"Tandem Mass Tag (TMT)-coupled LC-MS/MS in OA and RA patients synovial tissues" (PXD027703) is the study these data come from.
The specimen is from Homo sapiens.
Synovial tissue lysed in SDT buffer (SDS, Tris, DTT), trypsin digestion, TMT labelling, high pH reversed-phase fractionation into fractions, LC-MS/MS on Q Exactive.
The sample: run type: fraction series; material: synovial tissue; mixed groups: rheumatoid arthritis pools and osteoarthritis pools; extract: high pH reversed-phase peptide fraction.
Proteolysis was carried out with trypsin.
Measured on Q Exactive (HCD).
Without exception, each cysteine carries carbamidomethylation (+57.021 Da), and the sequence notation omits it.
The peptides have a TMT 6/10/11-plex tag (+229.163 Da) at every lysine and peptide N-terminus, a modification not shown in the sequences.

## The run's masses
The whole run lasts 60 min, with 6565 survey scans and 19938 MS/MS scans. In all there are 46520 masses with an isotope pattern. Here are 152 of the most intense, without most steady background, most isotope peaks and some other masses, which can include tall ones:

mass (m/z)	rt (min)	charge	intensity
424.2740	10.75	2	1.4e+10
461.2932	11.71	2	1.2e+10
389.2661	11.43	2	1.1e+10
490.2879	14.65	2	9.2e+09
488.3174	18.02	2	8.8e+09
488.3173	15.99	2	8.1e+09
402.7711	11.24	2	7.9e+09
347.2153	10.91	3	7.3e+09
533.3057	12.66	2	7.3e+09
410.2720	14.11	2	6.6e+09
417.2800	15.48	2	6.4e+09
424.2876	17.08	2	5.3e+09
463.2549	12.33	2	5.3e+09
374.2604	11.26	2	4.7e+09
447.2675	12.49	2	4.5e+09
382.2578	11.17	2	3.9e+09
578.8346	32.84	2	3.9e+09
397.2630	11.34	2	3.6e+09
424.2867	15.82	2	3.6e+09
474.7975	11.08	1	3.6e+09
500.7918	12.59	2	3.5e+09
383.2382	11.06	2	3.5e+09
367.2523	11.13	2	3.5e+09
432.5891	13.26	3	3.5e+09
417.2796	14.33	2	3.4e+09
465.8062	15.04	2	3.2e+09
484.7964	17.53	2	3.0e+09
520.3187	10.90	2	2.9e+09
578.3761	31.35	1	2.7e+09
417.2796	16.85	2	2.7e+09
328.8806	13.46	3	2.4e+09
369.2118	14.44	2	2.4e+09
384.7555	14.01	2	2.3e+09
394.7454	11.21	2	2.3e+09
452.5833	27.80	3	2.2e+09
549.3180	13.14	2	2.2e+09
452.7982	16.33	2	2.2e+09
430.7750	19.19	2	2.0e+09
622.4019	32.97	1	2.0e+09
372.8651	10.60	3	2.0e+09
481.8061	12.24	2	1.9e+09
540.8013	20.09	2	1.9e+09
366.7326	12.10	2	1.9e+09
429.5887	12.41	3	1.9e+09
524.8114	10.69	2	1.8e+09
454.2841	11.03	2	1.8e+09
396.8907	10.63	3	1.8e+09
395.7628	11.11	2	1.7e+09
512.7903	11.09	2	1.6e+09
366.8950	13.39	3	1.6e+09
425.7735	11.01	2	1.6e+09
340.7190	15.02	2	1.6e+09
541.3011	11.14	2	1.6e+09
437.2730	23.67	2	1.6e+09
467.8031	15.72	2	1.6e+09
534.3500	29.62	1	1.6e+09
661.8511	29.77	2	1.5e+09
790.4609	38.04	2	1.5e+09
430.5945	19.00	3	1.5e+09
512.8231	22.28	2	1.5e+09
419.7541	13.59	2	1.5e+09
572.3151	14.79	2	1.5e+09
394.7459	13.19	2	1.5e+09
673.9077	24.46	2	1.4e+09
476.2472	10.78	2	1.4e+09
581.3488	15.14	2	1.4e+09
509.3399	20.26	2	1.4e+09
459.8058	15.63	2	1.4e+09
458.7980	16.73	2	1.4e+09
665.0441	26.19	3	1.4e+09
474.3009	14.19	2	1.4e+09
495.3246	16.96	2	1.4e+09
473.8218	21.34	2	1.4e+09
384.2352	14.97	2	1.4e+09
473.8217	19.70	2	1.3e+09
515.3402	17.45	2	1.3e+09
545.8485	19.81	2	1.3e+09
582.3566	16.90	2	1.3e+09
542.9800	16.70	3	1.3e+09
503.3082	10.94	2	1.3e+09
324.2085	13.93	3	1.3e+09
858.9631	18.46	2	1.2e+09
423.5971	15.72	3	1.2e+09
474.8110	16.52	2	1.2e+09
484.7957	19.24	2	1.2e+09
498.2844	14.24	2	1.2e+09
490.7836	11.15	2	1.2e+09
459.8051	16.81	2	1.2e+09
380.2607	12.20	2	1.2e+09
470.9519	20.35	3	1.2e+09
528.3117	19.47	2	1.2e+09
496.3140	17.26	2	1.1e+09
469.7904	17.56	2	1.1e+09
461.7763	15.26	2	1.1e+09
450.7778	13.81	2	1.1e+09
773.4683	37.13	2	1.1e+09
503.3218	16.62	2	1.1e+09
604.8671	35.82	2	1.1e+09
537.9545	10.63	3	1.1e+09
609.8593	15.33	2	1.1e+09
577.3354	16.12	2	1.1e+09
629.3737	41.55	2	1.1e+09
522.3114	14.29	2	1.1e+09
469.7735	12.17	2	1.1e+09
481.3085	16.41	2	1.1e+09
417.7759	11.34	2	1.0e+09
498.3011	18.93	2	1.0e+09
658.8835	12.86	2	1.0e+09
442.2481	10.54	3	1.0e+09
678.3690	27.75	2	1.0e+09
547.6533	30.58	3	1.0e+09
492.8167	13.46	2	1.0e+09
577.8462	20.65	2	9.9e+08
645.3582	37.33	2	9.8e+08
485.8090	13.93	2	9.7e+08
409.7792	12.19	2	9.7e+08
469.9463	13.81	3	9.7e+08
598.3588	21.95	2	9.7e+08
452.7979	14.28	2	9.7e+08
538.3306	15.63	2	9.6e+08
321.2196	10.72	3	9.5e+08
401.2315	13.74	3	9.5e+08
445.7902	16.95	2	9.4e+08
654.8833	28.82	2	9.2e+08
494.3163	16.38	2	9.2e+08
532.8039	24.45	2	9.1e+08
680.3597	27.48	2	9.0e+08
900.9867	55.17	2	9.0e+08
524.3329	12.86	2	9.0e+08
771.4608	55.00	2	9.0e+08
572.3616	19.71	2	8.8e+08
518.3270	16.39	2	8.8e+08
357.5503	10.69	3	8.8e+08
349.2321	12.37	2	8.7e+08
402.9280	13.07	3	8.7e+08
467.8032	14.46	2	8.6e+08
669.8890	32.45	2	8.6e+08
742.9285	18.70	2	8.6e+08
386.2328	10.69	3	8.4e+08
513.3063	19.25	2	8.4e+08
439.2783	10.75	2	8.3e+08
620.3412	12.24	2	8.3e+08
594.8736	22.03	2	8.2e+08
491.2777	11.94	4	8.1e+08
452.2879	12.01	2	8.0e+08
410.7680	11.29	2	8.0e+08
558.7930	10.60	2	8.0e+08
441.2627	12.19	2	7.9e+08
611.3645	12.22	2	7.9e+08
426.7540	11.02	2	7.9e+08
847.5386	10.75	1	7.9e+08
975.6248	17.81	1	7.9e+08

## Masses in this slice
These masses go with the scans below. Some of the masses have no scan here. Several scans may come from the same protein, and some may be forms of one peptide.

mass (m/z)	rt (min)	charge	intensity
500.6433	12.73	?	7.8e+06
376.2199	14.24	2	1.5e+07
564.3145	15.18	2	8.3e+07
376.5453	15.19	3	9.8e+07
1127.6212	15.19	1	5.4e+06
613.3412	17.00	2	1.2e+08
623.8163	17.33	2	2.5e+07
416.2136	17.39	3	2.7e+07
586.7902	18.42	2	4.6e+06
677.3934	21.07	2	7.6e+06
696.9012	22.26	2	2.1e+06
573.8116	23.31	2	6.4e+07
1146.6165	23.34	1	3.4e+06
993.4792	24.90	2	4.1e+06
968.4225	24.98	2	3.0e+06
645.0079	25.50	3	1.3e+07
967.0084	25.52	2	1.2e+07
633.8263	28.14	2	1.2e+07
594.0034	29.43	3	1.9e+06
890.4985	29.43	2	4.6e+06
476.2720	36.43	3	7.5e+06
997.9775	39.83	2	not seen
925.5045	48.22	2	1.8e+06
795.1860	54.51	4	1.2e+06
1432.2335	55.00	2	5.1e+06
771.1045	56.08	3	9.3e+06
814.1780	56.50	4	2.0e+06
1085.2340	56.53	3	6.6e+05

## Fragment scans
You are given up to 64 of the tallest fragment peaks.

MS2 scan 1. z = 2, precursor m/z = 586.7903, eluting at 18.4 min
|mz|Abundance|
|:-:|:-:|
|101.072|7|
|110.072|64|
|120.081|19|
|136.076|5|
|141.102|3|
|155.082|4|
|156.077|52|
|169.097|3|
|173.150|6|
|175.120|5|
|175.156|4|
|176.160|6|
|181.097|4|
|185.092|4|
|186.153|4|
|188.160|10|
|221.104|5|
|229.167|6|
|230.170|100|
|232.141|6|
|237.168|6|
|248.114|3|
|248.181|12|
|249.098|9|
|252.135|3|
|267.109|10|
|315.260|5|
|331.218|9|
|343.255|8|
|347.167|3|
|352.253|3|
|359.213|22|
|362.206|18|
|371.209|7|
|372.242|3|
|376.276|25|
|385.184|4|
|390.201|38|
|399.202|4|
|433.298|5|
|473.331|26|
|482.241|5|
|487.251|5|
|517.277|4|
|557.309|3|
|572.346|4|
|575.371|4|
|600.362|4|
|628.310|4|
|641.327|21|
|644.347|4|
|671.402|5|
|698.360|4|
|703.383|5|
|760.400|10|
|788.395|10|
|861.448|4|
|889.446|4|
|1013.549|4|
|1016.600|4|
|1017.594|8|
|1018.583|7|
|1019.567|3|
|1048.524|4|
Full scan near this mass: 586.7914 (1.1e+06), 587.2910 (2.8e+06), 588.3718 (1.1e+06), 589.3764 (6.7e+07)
Interpretation: CPPGFTQH
Confidence: 0.98
Protein: Fibrillin-1 (FBN1, P35555) (or a close relative)
Peak annotations:
101.072 immonium Q
110.072 immonium H
120.081 immonium F
156.077 y1
230.170 intact tag
252.135 int PPG
267.109 y2-NH3
362.206 a1
385.184 y3
390.201 b1
399.202 int PPGF
487.251 b2
628.310 int PPGFTQ
641.327 b4
760.400 a5
788.395 b5
861.448 a6
889.446 b6

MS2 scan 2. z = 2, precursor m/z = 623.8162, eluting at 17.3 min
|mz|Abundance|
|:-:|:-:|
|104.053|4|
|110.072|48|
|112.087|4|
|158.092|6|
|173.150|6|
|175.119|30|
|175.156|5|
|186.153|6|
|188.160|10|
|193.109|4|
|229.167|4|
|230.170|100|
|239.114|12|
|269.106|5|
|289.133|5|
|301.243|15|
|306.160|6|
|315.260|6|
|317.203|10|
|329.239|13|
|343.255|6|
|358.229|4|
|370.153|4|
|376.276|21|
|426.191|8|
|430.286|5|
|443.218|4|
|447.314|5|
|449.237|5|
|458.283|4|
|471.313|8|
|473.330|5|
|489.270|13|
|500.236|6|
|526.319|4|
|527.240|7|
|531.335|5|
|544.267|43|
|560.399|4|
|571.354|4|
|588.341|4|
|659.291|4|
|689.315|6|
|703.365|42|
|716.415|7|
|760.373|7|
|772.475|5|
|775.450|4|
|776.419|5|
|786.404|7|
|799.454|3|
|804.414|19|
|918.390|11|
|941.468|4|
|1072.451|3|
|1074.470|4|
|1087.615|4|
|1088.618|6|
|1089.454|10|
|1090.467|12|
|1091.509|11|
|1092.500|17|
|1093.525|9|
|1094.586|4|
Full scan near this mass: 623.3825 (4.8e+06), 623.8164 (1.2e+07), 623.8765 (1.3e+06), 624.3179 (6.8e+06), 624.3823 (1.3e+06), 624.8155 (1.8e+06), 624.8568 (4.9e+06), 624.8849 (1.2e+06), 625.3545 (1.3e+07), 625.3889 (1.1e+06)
Interpretation: VCVDTHMR
Confidence: 0.99
Protein: Fibrillin-1 (FBN1, P35555) (or a close relative)
Peak annotations:
104.053 immonium M
110.072 immonium H
112.087 immonium R-NH3
158.092 y1-NH3
175.119 y1
230.170 intact tag
239.114 int TH
269.106 int HM
289.133 y2-NH3
301.243 a1
306.160 y2
329.239 b1
370.153 int THM
426.191 y3-NH3
443.218 y3
489.270 b2
527.240 y4-NH3
544.267 y4
588.341 b3
659.291 y5
703.365 b4
776.419 a5
786.404 b5-H2O
804.414 b5
918.390 y7
941.468 b6

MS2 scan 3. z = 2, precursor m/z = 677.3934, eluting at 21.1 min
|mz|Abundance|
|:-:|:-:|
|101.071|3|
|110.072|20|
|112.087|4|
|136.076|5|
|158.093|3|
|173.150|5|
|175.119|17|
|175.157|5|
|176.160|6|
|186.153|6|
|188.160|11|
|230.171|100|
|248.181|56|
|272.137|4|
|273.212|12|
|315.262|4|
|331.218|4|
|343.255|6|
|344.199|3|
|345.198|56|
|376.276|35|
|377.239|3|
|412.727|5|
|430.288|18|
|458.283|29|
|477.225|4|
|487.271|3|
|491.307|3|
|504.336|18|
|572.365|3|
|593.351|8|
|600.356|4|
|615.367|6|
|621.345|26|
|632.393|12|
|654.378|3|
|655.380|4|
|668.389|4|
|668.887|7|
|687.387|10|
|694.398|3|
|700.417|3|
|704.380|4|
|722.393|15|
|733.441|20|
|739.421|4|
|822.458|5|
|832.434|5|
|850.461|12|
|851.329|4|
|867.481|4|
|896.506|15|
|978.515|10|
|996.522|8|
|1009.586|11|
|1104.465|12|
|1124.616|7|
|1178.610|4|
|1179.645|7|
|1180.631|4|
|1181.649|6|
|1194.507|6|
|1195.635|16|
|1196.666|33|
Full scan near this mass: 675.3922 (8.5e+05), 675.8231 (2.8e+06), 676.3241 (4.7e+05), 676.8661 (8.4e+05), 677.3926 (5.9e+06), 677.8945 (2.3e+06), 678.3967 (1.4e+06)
Interpretation: DLYTQQK
Confidence: 0.99
Protein: Protein LZIC (LZIC, Q8WZA0)
Peak annotations:
101.071 immonium Q
136.076 immonium Y
230.171 intact tag
345.198 b1
376.276 y1
430.288 a2
458.283 b2
504.336 y2
593.351 a3
615.367 y3-NH3
621.345 b3
632.393 y3
668.389 p-H2O²⁺
668.887 p-NH3²⁺
694.398 a4
704.380 b4-H2O
722.393 b4
733.441 y4
832.434 b5-H2O
896.506 y5
978.515 b6
1009.586 y6

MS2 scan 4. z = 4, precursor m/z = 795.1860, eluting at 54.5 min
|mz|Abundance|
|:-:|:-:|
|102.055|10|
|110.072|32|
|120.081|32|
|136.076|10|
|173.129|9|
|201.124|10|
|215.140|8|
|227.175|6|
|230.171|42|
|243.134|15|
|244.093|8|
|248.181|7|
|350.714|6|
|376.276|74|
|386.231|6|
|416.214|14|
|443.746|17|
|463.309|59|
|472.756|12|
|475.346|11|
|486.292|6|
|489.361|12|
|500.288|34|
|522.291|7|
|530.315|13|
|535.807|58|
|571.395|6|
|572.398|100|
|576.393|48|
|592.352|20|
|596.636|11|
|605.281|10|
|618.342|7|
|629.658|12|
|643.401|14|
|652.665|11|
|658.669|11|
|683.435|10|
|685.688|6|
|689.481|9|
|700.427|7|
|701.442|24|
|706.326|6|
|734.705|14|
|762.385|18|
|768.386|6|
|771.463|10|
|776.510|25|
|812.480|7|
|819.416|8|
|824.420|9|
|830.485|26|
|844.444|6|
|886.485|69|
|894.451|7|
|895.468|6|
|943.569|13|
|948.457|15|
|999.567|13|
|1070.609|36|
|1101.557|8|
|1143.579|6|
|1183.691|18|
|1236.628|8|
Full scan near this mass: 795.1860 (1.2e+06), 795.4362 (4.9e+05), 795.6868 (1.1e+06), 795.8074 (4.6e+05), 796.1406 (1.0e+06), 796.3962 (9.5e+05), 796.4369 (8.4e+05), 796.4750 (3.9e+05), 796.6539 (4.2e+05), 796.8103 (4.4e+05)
Interpretation: MEDTLEHTDKEVSVETVSILSK
Confidence: 0.99
Protein: A-kinase anchor protein 12 (AKAP12, Q02952)
Peak annotations:
102.055 immonium E
110.072 immonium H
230.171 intact tag
376.276 y1
463.309 y2
576.393 y3
596.636 b11³⁺
605.281 b3
629.658 b12³⁺
658.669 b13³⁺
689.481 y4
706.326 b4
734.705 b15³⁺
768.386 b16³⁺
776.510 y5
819.416 b5
894.451 b11²⁺
948.457 b6
1101.557 b15²⁺
1236.628 b18-NH3²⁺

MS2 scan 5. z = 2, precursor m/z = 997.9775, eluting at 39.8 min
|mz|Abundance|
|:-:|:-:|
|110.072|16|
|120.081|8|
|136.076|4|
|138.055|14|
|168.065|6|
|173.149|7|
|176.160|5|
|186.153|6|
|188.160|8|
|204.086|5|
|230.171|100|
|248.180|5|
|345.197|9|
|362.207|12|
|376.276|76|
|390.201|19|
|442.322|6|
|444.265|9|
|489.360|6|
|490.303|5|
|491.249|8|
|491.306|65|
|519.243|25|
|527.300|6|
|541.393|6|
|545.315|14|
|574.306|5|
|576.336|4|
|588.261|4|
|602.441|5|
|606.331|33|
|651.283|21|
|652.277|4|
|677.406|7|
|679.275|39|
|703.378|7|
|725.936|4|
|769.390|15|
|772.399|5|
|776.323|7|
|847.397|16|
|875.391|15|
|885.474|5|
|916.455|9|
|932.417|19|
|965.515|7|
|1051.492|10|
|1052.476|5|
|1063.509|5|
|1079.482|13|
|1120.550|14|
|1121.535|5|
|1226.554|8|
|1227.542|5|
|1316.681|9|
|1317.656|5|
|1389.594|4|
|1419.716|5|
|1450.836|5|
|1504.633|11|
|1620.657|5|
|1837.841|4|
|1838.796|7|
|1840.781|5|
Interpretation: CECPVGFFYN[+0.9840]DK
Confidence: 0.99
Protein: Fibrillin-1 (FBN1, P35555)
Peak annotations:
120.081 immonium F
136.076 immonium Y
230.171 intact tag
362.207 a1
376.276 y1
390.201 b1
491.249 a2
491.306 y2
519.243 b2
606.331 y3
651.283 a3
679.275 b3
769.390 y4
776.323 b4
847.397 a5
875.391 b5
916.455 y5
932.417 b6
1051.492 a7
1079.482 b7
1120.550 y7
1226.554 b8
1316.681 y9
1389.594 b9
1504.633 b10

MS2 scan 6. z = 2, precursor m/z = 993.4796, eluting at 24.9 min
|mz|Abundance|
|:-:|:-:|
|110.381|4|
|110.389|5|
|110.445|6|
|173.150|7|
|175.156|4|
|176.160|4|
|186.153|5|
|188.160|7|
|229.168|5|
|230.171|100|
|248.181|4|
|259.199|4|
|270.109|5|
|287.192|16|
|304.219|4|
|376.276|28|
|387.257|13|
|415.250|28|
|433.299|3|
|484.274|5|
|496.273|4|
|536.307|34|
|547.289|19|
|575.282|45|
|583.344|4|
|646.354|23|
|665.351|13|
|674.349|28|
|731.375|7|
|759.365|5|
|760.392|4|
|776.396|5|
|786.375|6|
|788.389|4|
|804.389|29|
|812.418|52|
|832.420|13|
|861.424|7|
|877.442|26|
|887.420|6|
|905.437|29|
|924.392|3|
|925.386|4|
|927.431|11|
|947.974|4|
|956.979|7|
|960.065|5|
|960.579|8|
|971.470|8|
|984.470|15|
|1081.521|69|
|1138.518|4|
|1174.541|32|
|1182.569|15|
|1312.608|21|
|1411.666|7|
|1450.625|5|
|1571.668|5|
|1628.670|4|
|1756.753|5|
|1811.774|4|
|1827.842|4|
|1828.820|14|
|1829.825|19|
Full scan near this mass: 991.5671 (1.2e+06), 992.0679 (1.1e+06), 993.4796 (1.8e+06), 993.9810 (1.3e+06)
Interpretation: none found

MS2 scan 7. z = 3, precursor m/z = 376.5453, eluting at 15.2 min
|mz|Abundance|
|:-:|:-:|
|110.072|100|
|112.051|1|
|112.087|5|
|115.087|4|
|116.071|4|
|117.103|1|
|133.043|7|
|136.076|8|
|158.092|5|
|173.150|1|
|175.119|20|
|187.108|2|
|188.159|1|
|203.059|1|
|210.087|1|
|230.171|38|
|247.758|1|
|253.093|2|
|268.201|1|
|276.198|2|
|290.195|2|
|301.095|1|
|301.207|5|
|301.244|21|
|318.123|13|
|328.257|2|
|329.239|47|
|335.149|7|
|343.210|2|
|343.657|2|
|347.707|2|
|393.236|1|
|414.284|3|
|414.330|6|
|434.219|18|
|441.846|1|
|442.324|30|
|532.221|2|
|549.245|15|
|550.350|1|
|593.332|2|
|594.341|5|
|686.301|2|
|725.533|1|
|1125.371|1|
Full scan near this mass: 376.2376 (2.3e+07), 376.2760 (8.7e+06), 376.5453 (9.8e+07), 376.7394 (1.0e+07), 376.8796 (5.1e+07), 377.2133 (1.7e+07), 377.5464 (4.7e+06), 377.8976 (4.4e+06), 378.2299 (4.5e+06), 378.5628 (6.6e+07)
Interpretation: VIHDVCR
Confidence: 0.99
Protein: Fibrillin-1 (FBN1, P35555)
Peak annotations:
110.072 immonium H
112.087 immonium R-NH3
133.043 immonium C(cam)
158.092 y1-NH3
175.119 y1
230.171 intact tag
253.093 int HD
290.195 b3²⁺
301.244 a1
318.123 y2-NH3
329.239 b1
335.149 y2
343.657 y5²⁺
347.707 b4²⁺
414.330 a2
434.219 y3
442.324 b2
532.221 y4-NH3
549.245 y4
686.301 y5

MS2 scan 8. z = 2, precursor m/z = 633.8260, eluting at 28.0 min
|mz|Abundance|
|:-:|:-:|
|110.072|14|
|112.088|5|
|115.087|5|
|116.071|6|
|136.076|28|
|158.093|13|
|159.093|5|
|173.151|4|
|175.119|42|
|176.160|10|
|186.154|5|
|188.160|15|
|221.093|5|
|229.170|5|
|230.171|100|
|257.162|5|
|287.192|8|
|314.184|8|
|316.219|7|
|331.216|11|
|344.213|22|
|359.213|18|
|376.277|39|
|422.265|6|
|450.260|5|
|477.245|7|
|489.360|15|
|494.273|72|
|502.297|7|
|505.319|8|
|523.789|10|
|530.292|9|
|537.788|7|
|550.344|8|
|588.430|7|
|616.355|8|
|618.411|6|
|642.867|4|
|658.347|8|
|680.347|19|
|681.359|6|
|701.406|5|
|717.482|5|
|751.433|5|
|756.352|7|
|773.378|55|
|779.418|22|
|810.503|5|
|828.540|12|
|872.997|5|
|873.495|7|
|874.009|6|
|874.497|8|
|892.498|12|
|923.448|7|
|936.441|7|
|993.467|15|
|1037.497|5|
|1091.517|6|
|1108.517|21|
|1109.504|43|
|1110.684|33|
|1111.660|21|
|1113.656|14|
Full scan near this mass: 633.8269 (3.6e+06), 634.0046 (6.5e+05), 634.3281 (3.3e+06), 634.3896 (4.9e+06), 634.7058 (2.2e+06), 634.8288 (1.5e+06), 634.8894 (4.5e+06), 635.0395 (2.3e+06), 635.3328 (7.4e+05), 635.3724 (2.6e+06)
Interpretation: NWQDYGVR
Confidence: 0.99
Protein: Marginal zone B- and B1-cell-specific protein (MZB1, Q8WU39)
Peak annotations:
112.088 immonium R-NH3
136.076 immonium Y
158.093 y1-NH3
159.093 immonium W
175.119 y1
230.171 intact tag
257.162 y2-NH3
314.184 y3-NH3
316.219 a1
344.213 b1
477.245 y4-NH3
494.273 y4
502.297 a2
530.292 b2
658.347 b3
756.352 b4-NH3
773.378 b4
923.448 y7
936.441 b5
993.467 b6

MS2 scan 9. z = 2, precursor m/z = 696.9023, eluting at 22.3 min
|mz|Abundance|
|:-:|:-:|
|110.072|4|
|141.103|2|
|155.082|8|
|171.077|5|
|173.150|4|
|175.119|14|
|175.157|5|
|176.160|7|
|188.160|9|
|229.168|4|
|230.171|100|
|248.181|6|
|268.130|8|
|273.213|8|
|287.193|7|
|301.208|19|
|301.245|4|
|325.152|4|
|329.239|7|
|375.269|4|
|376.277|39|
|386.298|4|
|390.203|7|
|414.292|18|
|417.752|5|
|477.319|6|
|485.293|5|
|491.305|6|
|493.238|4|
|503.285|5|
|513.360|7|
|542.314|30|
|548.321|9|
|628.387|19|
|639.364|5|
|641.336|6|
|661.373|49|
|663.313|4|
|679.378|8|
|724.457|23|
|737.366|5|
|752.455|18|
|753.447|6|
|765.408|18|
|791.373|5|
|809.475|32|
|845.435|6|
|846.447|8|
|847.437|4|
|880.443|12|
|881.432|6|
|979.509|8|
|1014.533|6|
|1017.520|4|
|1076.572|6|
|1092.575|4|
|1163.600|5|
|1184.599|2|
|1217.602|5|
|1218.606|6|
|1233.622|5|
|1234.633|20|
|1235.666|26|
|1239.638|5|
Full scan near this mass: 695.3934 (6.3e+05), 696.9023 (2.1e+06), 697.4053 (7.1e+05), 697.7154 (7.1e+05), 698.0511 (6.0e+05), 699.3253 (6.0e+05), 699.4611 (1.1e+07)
Interpretation: ALVDGCATK
Confidence: 0.99
Protein: Collagen alpha-1(V) chain (COL5A1, P20908)
Peak annotations:
230.171 intact tag
273.213 a1
301.208 b1
376.277 y1
386.298 a2
414.292 b2
477.319 y2
513.360 b3
628.387 b4
765.408 y5
845.435 b6
880.443 y6
979.509 y7
1017.520 b8
1092.575 y8

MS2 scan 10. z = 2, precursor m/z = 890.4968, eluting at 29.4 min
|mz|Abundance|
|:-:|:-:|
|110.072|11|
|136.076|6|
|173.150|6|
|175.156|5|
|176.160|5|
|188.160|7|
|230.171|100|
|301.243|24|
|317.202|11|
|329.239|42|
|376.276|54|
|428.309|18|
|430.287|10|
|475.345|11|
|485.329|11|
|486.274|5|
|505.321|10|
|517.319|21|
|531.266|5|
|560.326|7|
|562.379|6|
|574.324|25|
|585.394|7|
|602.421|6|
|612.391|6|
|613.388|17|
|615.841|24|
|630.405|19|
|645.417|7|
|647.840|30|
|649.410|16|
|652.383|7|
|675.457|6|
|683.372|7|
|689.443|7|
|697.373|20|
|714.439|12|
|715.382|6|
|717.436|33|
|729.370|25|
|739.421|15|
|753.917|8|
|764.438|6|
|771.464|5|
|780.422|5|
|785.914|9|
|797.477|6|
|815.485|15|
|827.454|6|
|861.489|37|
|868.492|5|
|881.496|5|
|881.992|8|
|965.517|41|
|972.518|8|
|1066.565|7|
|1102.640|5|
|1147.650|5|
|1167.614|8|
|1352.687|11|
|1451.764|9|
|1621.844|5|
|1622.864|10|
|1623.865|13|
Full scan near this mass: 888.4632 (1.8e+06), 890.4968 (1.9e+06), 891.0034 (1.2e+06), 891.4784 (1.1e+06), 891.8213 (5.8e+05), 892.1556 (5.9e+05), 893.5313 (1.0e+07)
Interpretation: VVGQTTPESFEK
Confidence: 0.99
Protein: A-kinase anchor protein 12 (AKAP12, Q02952)
Peak annotations:
230.171 intact tag
301.243 a1
329.239 b1
376.276 y1
428.309 b2
485.329 b3
505.321 y2
585.394 a4
613.388 b4
652.383 y3
714.439 b5
739.421 y4
797.477 b6-H2O
815.485 b6
881.496 p-H2O²⁺
881.992 p-NH3²⁺
965.517 y6
1066.565 y7
1167.614 y8
1352.687 y10
1451.764 y11

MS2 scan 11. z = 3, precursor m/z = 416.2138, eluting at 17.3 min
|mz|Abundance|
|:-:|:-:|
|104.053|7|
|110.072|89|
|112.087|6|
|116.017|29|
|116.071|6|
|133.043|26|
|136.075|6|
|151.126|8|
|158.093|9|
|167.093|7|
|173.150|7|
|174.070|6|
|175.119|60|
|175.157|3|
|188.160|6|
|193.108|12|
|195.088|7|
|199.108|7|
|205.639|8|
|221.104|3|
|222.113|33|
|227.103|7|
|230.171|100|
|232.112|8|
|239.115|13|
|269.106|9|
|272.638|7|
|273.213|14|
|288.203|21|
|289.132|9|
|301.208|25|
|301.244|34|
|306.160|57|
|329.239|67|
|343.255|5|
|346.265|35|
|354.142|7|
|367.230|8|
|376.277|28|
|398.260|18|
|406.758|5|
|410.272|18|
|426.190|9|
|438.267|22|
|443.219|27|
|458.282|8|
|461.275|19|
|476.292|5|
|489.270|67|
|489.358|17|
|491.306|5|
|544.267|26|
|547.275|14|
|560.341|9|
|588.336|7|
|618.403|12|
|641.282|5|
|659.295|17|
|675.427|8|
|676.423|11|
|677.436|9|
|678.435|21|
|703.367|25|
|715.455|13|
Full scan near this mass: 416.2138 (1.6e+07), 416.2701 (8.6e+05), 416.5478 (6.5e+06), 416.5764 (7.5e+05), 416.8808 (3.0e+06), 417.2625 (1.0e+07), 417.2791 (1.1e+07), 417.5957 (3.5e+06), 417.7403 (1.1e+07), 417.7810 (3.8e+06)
The same neutral mass as scan 2, at another charge and at about the same time. Shared peaks include that scan's b2, b3, b4, y1, y2, y3, y4 and y5.
Interpretation: VCVDTHMR
Confidence: 0.99
Protein: Fibrillin-1 (FBN1, P35555) (or a close relative)
Peak annotations:
104.053 immonium M
110.072 immonium H
112.087 immonium R-NH3
133.043 immonium C(cam)
158.093 y1-NH3
175.119 y1
221.104 int TH-H2O
222.113 y3²⁺
230.171 intact tag
239.115 int TH
269.106 int HM
272.638 y4²⁺
289.132 y2-NH3
301.244 a1
306.160 y2
329.239 b1
354.142 int DTH
426.190 y3-NH3
443.219 y3
461.275 a2
489.270 b2
544.267 y4
560.341 a3
588.336 b3
641.282 y5-H2O
659.295 y5
703.367 b4

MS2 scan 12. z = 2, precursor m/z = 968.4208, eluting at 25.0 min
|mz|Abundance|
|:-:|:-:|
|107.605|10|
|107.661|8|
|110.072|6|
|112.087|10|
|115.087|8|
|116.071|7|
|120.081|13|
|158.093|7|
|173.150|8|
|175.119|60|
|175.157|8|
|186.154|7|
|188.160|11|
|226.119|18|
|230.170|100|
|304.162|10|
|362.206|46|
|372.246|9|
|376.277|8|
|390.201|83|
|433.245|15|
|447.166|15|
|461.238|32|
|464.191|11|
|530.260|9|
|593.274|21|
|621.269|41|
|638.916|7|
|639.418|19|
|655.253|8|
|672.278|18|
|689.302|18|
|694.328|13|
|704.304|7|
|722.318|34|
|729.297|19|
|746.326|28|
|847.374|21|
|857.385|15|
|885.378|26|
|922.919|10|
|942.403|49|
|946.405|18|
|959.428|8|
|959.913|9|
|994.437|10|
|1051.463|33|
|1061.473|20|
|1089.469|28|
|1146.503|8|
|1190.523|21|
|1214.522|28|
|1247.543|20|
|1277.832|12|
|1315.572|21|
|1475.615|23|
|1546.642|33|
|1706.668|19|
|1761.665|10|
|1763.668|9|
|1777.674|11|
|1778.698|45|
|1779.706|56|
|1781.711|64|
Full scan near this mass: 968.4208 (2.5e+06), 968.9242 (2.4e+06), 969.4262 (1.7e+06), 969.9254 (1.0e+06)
Interpretation: CACTYGFTGPQCER
Confidence: 0.99
Protein: Fibrillin-1 (FBN1, P35555)
Peak annotations:
112.087 immonium R-NH3
120.081 immonium F
158.093 y1-NH3
175.119 y1
226.119 int PQ
230.170 intact tag
304.162 y2
362.206 a1
390.201 b1
433.245 a2
447.166 y3-NH3
461.238 b2
464.191 y3
593.274 a3
621.269 b3
672.278 y5-NH3
689.302 y5
704.304 b4-H2O
722.318 b4
729.297 y6-NH3
746.326 y6
847.374 y7
857.385 a5
885.378 b5
942.403 b6
959.913 p-NH3²⁺
994.437 y8
1051.463 y9
1061.473 a7
1089.469 b7
1190.523 b8
1214.522 y10
1247.543 b9
1315.572 y11
1475.615 y12
1546.642 y13

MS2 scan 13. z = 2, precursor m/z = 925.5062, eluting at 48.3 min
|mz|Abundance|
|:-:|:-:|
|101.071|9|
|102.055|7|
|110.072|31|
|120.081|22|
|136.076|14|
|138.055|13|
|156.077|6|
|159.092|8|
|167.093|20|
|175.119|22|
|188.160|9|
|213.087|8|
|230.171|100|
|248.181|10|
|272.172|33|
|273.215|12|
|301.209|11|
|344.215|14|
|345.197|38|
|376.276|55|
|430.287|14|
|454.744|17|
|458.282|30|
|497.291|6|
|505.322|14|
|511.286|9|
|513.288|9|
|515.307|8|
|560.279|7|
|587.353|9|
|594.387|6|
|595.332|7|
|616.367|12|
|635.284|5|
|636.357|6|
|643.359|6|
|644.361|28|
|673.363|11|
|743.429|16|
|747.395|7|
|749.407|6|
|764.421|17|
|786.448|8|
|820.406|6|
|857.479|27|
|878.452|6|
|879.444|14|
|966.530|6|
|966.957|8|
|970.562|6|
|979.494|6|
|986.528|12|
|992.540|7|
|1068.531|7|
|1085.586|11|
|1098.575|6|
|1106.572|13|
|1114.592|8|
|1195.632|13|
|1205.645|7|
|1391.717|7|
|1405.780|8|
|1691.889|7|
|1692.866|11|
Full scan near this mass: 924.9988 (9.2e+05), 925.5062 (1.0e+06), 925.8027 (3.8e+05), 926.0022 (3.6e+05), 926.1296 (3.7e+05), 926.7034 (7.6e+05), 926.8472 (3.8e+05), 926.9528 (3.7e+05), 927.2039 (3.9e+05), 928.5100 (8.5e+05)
Interpretation: DLWVNIDQMEK via the M+1 peak
Confidence: 0.99
Protein: Plexin domain-containing protein 2 (PLXDC2, Q6UX71)
Peak annotations:
101.071 immonium Q
102.055 immonium E
159.092 immonium W
230.171 intact tag
345.197 b1
376.276 y1
430.287 a2
458.282 b2
505.322 y2
616.367 a3
636.357 y3
644.361 b3
743.429 b4
747.395 y4-NH3
764.421 y4
857.479 b5
879.444 y5
970.562 b6
992.540 y6
1085.586 b7
1106.572 y7
1195.632 b8-H2O
1205.645 y8
1391.717 y9

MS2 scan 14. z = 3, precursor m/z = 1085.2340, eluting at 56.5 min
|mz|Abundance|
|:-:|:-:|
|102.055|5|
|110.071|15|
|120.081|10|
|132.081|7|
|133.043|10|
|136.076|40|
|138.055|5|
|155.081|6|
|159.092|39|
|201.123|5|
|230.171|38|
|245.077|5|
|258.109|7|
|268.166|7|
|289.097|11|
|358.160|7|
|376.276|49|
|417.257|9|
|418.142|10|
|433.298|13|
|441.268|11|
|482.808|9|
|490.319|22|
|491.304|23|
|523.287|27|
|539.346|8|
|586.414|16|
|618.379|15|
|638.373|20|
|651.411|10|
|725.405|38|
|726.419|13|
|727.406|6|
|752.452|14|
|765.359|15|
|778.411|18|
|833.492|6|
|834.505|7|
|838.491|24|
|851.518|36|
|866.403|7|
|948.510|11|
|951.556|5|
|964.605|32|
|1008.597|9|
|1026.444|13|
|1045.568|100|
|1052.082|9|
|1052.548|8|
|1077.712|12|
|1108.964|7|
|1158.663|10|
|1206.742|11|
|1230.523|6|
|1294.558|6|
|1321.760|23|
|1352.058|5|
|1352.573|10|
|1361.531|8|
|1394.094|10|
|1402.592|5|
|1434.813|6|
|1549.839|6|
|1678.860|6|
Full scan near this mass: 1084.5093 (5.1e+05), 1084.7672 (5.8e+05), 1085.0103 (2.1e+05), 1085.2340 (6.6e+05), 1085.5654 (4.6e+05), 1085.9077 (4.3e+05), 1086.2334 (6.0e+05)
Interpretation: PNPITVILEDIDECQELPGLCQGGK
Confidence: 0.99
Protein: Fibrillin-1 (FBN1, P35555)
Peak annotations:
102.055 immonium E
133.043 immonium C(cam)
155.081 int PG
201.123 int TV
230.171 intact tag
245.077 int ED
258.109 int QE
268.166 int LPG
289.097 int CQ
358.160 int LED
376.276 y1
418.142 int ECQ
433.298 y2
441.268 b2
490.319 y3
523.287 y8²⁺
618.379 y4
651.411 b4
752.452 b5
778.411 y5
834.505 b6-NH3
851.518 b6
948.510 y7
964.605 b7
1045.568 y8
1158.663 y9
1206.742 b9
1321.760 b10

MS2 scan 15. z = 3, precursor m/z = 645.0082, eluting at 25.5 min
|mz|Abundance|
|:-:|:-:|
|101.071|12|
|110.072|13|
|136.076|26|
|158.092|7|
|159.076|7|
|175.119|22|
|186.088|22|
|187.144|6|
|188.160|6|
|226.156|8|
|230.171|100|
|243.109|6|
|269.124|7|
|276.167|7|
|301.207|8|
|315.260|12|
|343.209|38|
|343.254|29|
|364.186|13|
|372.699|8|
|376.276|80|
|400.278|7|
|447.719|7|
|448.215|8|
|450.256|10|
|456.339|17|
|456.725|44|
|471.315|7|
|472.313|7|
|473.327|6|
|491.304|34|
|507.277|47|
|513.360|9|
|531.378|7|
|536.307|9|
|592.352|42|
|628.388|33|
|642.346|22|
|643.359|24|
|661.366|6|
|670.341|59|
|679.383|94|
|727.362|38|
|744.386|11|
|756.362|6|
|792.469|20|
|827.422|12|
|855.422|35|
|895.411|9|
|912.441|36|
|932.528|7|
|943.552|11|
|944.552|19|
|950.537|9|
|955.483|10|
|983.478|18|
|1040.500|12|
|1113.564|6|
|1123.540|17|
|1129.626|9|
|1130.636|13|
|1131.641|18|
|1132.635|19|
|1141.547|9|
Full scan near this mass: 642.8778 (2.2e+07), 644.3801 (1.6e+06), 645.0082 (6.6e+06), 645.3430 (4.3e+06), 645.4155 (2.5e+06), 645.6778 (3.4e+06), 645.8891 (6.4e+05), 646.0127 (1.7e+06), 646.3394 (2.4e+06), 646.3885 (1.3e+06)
Interpretation: GYGYGQGAGTLSTDK
Confidence: 0.99
Protein: Cysteine and glycine-rich protein 1 (CSRP1, P21291)
Peak annotations:
101.071 immonium Q
136.076 immonium Y
158.092 int GQ-CO
159.076 int GT
186.088 int GQ
230.171 intact tag
243.109 int GQG
376.276 y1
450.256 b2
491.304 y2
507.277 b3
592.352 y3
642.346 a4
661.366 y4-H2O
670.341 b4
679.383 y4
727.362 b5
792.469 y5
827.422 a6
855.422 b6
895.411 b7-NH3
912.441 b7
932.528 y7-H2O
950.537 y7
955.483 a8
983.478 b8
1040.500 b9
1123.540 b10-H2O
1141.547 b10

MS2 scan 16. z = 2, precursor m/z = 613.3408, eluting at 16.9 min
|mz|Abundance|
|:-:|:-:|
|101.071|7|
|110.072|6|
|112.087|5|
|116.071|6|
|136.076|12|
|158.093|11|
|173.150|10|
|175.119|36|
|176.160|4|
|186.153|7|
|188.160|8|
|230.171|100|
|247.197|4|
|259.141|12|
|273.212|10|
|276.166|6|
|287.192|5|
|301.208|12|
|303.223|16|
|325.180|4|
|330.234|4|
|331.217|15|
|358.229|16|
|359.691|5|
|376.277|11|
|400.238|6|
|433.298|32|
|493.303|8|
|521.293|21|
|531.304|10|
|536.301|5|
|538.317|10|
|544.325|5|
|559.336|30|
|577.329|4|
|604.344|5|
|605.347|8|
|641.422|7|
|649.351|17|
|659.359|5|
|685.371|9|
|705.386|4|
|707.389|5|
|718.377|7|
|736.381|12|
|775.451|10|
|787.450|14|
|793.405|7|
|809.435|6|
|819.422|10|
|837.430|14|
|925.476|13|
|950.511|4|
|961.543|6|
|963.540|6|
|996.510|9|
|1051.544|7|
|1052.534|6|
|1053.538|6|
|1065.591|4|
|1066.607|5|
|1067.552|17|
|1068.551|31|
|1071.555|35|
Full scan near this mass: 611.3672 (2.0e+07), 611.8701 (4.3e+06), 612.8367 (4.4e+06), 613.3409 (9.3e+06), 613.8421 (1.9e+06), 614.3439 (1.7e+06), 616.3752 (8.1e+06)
Interpretation: AGYQSTLTR
Confidence: 0.99
Protein: Fibrillin-1 (FBN1, P35555)
Peak annotations:
101.071 immonium Q
112.087 immonium R-NH3
136.076 immonium Y
158.093 y1-NH3
175.119 y1
230.171 intact tag
259.141 y2-NH3
273.212 a1
276.166 y2
301.208 b1
330.234 a2
358.229 b2
493.303 a3
521.293 b3
577.329 y5
604.344 p-H2O²⁺
649.351 b4
705.386 y6
718.377 b5-H2O
736.381 b5
809.435 a6
819.422 b6-H2O
837.430 b6
925.476 y8
950.511 b7

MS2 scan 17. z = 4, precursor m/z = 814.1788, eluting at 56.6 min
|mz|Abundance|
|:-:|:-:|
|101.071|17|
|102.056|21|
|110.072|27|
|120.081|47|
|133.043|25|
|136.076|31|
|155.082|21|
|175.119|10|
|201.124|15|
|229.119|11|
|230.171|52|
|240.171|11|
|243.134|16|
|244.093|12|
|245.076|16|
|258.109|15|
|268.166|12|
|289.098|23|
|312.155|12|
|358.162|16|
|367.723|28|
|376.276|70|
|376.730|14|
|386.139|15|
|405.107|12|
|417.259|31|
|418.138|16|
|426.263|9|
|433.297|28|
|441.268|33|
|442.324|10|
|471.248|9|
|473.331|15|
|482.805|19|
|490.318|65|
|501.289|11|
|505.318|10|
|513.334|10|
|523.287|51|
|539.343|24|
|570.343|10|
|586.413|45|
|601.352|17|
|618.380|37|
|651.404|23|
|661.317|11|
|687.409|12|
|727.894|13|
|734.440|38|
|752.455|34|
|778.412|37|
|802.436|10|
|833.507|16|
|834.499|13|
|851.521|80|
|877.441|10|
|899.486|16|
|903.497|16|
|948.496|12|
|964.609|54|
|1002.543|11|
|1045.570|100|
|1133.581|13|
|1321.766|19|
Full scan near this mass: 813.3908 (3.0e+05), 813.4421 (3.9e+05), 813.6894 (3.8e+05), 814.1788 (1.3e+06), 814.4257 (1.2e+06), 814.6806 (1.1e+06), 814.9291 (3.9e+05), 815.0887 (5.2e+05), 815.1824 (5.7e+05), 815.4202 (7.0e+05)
Same neutral mass as scan 14, in a different charge state and at about the same time. Shared peaks include scan 14's b10, y1, y2, y3, y4, y5, y8 and y8²⁺.
Interpretation: PNPITVILEDIDECQELPGLCQGGK
Confidence: 0.99
Protein: Fibrillin-1 (FBN1, P35555)
Peak annotations:
101.071 immonium Q
102.056 immonium E
133.043 immonium C(cam)
155.082 int PG
201.124 int TV
229.119 int DI
230.171 intact tag
243.134 int LE
245.076 int ED
258.109 int QE
268.166 int LPG
289.098 int CQ
358.162 int LED
376.276 y1
405.107 int DEC
418.138 int ECQ
433.297 y2
441.268 b2
471.248 int ILED
490.318 y3
523.287 y8²⁺
601.352 y4-NH3
618.380 y4
651.404 b4
734.440 b5-H2O
752.455 b5
778.412 y5
833.507 b6-H2O
834.499 b6-NH3
851.521 b6
964.609 b7
1045.570 y8
1321.766 b10

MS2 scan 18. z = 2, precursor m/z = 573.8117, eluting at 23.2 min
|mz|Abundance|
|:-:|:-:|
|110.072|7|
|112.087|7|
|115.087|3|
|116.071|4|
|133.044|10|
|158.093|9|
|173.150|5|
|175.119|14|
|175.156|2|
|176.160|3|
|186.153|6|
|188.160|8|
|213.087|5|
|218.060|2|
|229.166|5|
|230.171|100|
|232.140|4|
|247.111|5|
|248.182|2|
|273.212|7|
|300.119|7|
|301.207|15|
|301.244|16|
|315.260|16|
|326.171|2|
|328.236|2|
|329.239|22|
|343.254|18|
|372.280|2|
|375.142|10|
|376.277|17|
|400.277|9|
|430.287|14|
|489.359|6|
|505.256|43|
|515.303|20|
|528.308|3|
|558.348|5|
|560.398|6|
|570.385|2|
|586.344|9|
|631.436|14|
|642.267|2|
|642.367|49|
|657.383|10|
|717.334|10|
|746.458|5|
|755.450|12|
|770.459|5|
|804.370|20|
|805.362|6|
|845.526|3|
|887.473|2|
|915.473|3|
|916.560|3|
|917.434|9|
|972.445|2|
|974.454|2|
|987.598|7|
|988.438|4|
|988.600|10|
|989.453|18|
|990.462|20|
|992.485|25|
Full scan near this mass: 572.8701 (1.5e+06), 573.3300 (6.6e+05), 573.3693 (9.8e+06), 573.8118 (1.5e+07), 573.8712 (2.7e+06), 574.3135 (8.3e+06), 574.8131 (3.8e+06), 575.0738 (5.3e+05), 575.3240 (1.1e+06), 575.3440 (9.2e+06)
Interpretation: ISPDLCGR
Confidence: 0.99
Protein: Fibrillin-1 (FBN1, P35555)
Peak annotations:
112.087 immonium R-NH3
133.044 immonium C(cam)
158.093 y1-NH3
175.119 y1
230.171 intact tag
232.140 y2
300.119 int SPD
315.260 a1
326.171 int PDL
343.254 b1
375.142 y3-NH3
430.287 b2
505.256 y4
642.367 b4
717.334 y6
755.450 b5
804.370 y7
Further peaks fit a co-eluting peptide: AVDAALK, charge 2, m/z 573.37; its peaks: y1 376.277, b2 400.277, y2 489.359, b3 515.303, y3 560.398, b4 586.344, y4 631.436, y5 746.458, b6 770.459, y6 845.526

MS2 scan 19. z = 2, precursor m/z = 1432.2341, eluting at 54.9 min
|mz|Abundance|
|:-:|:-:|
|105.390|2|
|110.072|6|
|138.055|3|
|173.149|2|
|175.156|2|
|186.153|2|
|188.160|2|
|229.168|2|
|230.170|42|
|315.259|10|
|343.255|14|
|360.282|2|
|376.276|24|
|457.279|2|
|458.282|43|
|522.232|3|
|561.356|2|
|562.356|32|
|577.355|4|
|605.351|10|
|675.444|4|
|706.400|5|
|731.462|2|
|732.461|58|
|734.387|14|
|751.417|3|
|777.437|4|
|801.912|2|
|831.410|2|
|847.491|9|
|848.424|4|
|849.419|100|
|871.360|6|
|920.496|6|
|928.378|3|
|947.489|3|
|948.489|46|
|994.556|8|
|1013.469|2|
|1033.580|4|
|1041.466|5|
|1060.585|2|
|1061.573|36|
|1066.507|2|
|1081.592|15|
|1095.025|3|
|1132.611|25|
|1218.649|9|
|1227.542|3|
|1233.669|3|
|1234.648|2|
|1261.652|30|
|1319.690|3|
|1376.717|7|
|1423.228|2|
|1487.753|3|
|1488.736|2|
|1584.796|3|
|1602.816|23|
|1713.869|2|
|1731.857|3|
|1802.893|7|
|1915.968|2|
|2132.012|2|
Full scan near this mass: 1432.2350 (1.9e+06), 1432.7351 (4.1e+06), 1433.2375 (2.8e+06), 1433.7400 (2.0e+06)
Interpretation: IDFEDVIAEPEGTHSFDGIWK
Confidence: 0.99
Protein: Caveolin-1 (CAV1, Q03135)
Peak annotations:
110.072 immonium H
230.170 intact tag
315.259 a1
343.255 b1
376.276 y1
458.282 b2
522.232 int PEGTH
562.356 y2
577.355 a3
605.351 b3
675.444 y3
706.400 a4
732.461 y4
734.387 b4
801.912 y12²⁺
831.410 b5-H2O
847.491 y5
849.419 b5
920.496 a6
948.489 b6
994.556 y6
1033.580 a7
1061.573 b7
1066.507 b17²⁺
1081.592 y7
1095.025 b18²⁺
1132.611 b8
1218.649 y8
1261.652 b9
1319.690 y9
1376.717 y10
1423.228 p-H2O²⁺
1487.753 b11
1488.736 y11-NH3
1584.796 y12-H2O
1602.816 y12
1731.857 y13
1802.893 y14
1915.968 y15
2132.012 b17

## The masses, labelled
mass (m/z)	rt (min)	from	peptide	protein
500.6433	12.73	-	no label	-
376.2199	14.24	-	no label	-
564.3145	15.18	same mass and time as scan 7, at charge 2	VIHDVCR	FBN1
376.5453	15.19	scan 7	VIHDVCR	FBN1
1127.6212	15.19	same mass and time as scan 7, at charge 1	VIHDVCR	FBN1
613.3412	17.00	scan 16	AGYQSTLTR	FBN1
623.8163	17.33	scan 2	VCVDTHMR	FBN1 (or a close relative)
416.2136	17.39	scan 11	VCVDTHMR	FBN1 (or a close relative)
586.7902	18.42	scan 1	CPPGFTQH	FBN1 (or a close relative)
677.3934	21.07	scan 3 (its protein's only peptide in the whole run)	DLYTQQK	LZIC (rests on one peptide)
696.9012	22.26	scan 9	ALVDGCATK	COL5A1
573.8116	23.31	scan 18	ISPDLCGR	FBN1
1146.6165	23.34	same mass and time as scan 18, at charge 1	ISPDLCGR	FBN1
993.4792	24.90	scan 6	no label	-
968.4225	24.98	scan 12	CACTYGFTGPQCER	FBN1
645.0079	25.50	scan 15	GYGYGQGAGTLSTDK	CSRP1
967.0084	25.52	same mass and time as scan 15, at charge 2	GYGYGQGAGTLSTDK	CSRP1
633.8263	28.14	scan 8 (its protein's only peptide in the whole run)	NWQDYGVR	MZB1 (rests on one peptide)
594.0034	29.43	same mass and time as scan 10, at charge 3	VVGQTTPESFEK	AKAP12
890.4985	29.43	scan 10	VVGQTTPESFEK	AKAP12
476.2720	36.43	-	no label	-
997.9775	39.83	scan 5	CECPVGFFYN[+0.9840]DK	FBN1
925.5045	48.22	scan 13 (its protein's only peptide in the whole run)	DLWVNIDQMEK via the M+1 peak	PLXDC2 (rests on one peptide)
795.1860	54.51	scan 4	MEDTLEHTDKEVSVETVSILSK	AKAP12
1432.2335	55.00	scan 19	IDFEDVIAEPEGTHSFDGIWK	CAV1
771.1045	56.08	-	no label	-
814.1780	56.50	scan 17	PNPITVILEDIDECQELPGLCQGGK	FBN1
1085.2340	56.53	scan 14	PNPITVILEDIDECQELPGLCQGGK	FBN1

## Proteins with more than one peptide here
- Scans 1, 2, 5, 7, 11, 12, 14, 16, 17 and 18: 8 peptides of Fibrillin-1 (FBN1, P35555). These scans cover residues 166-179, 517-525, 651-658, 1076-1083, 1597-1621, 1791-1802, 2408-2414 and 2511-2518 of its 2871 residues. 2 of the peptides could also come from a close relative.
- Scans 4 and 10: 2 peptides of A-kinase anchor protein 12 (AKAP12, Q02952). These scans cover residues 1111-1122 and 1239-1260 of its 1782 residues.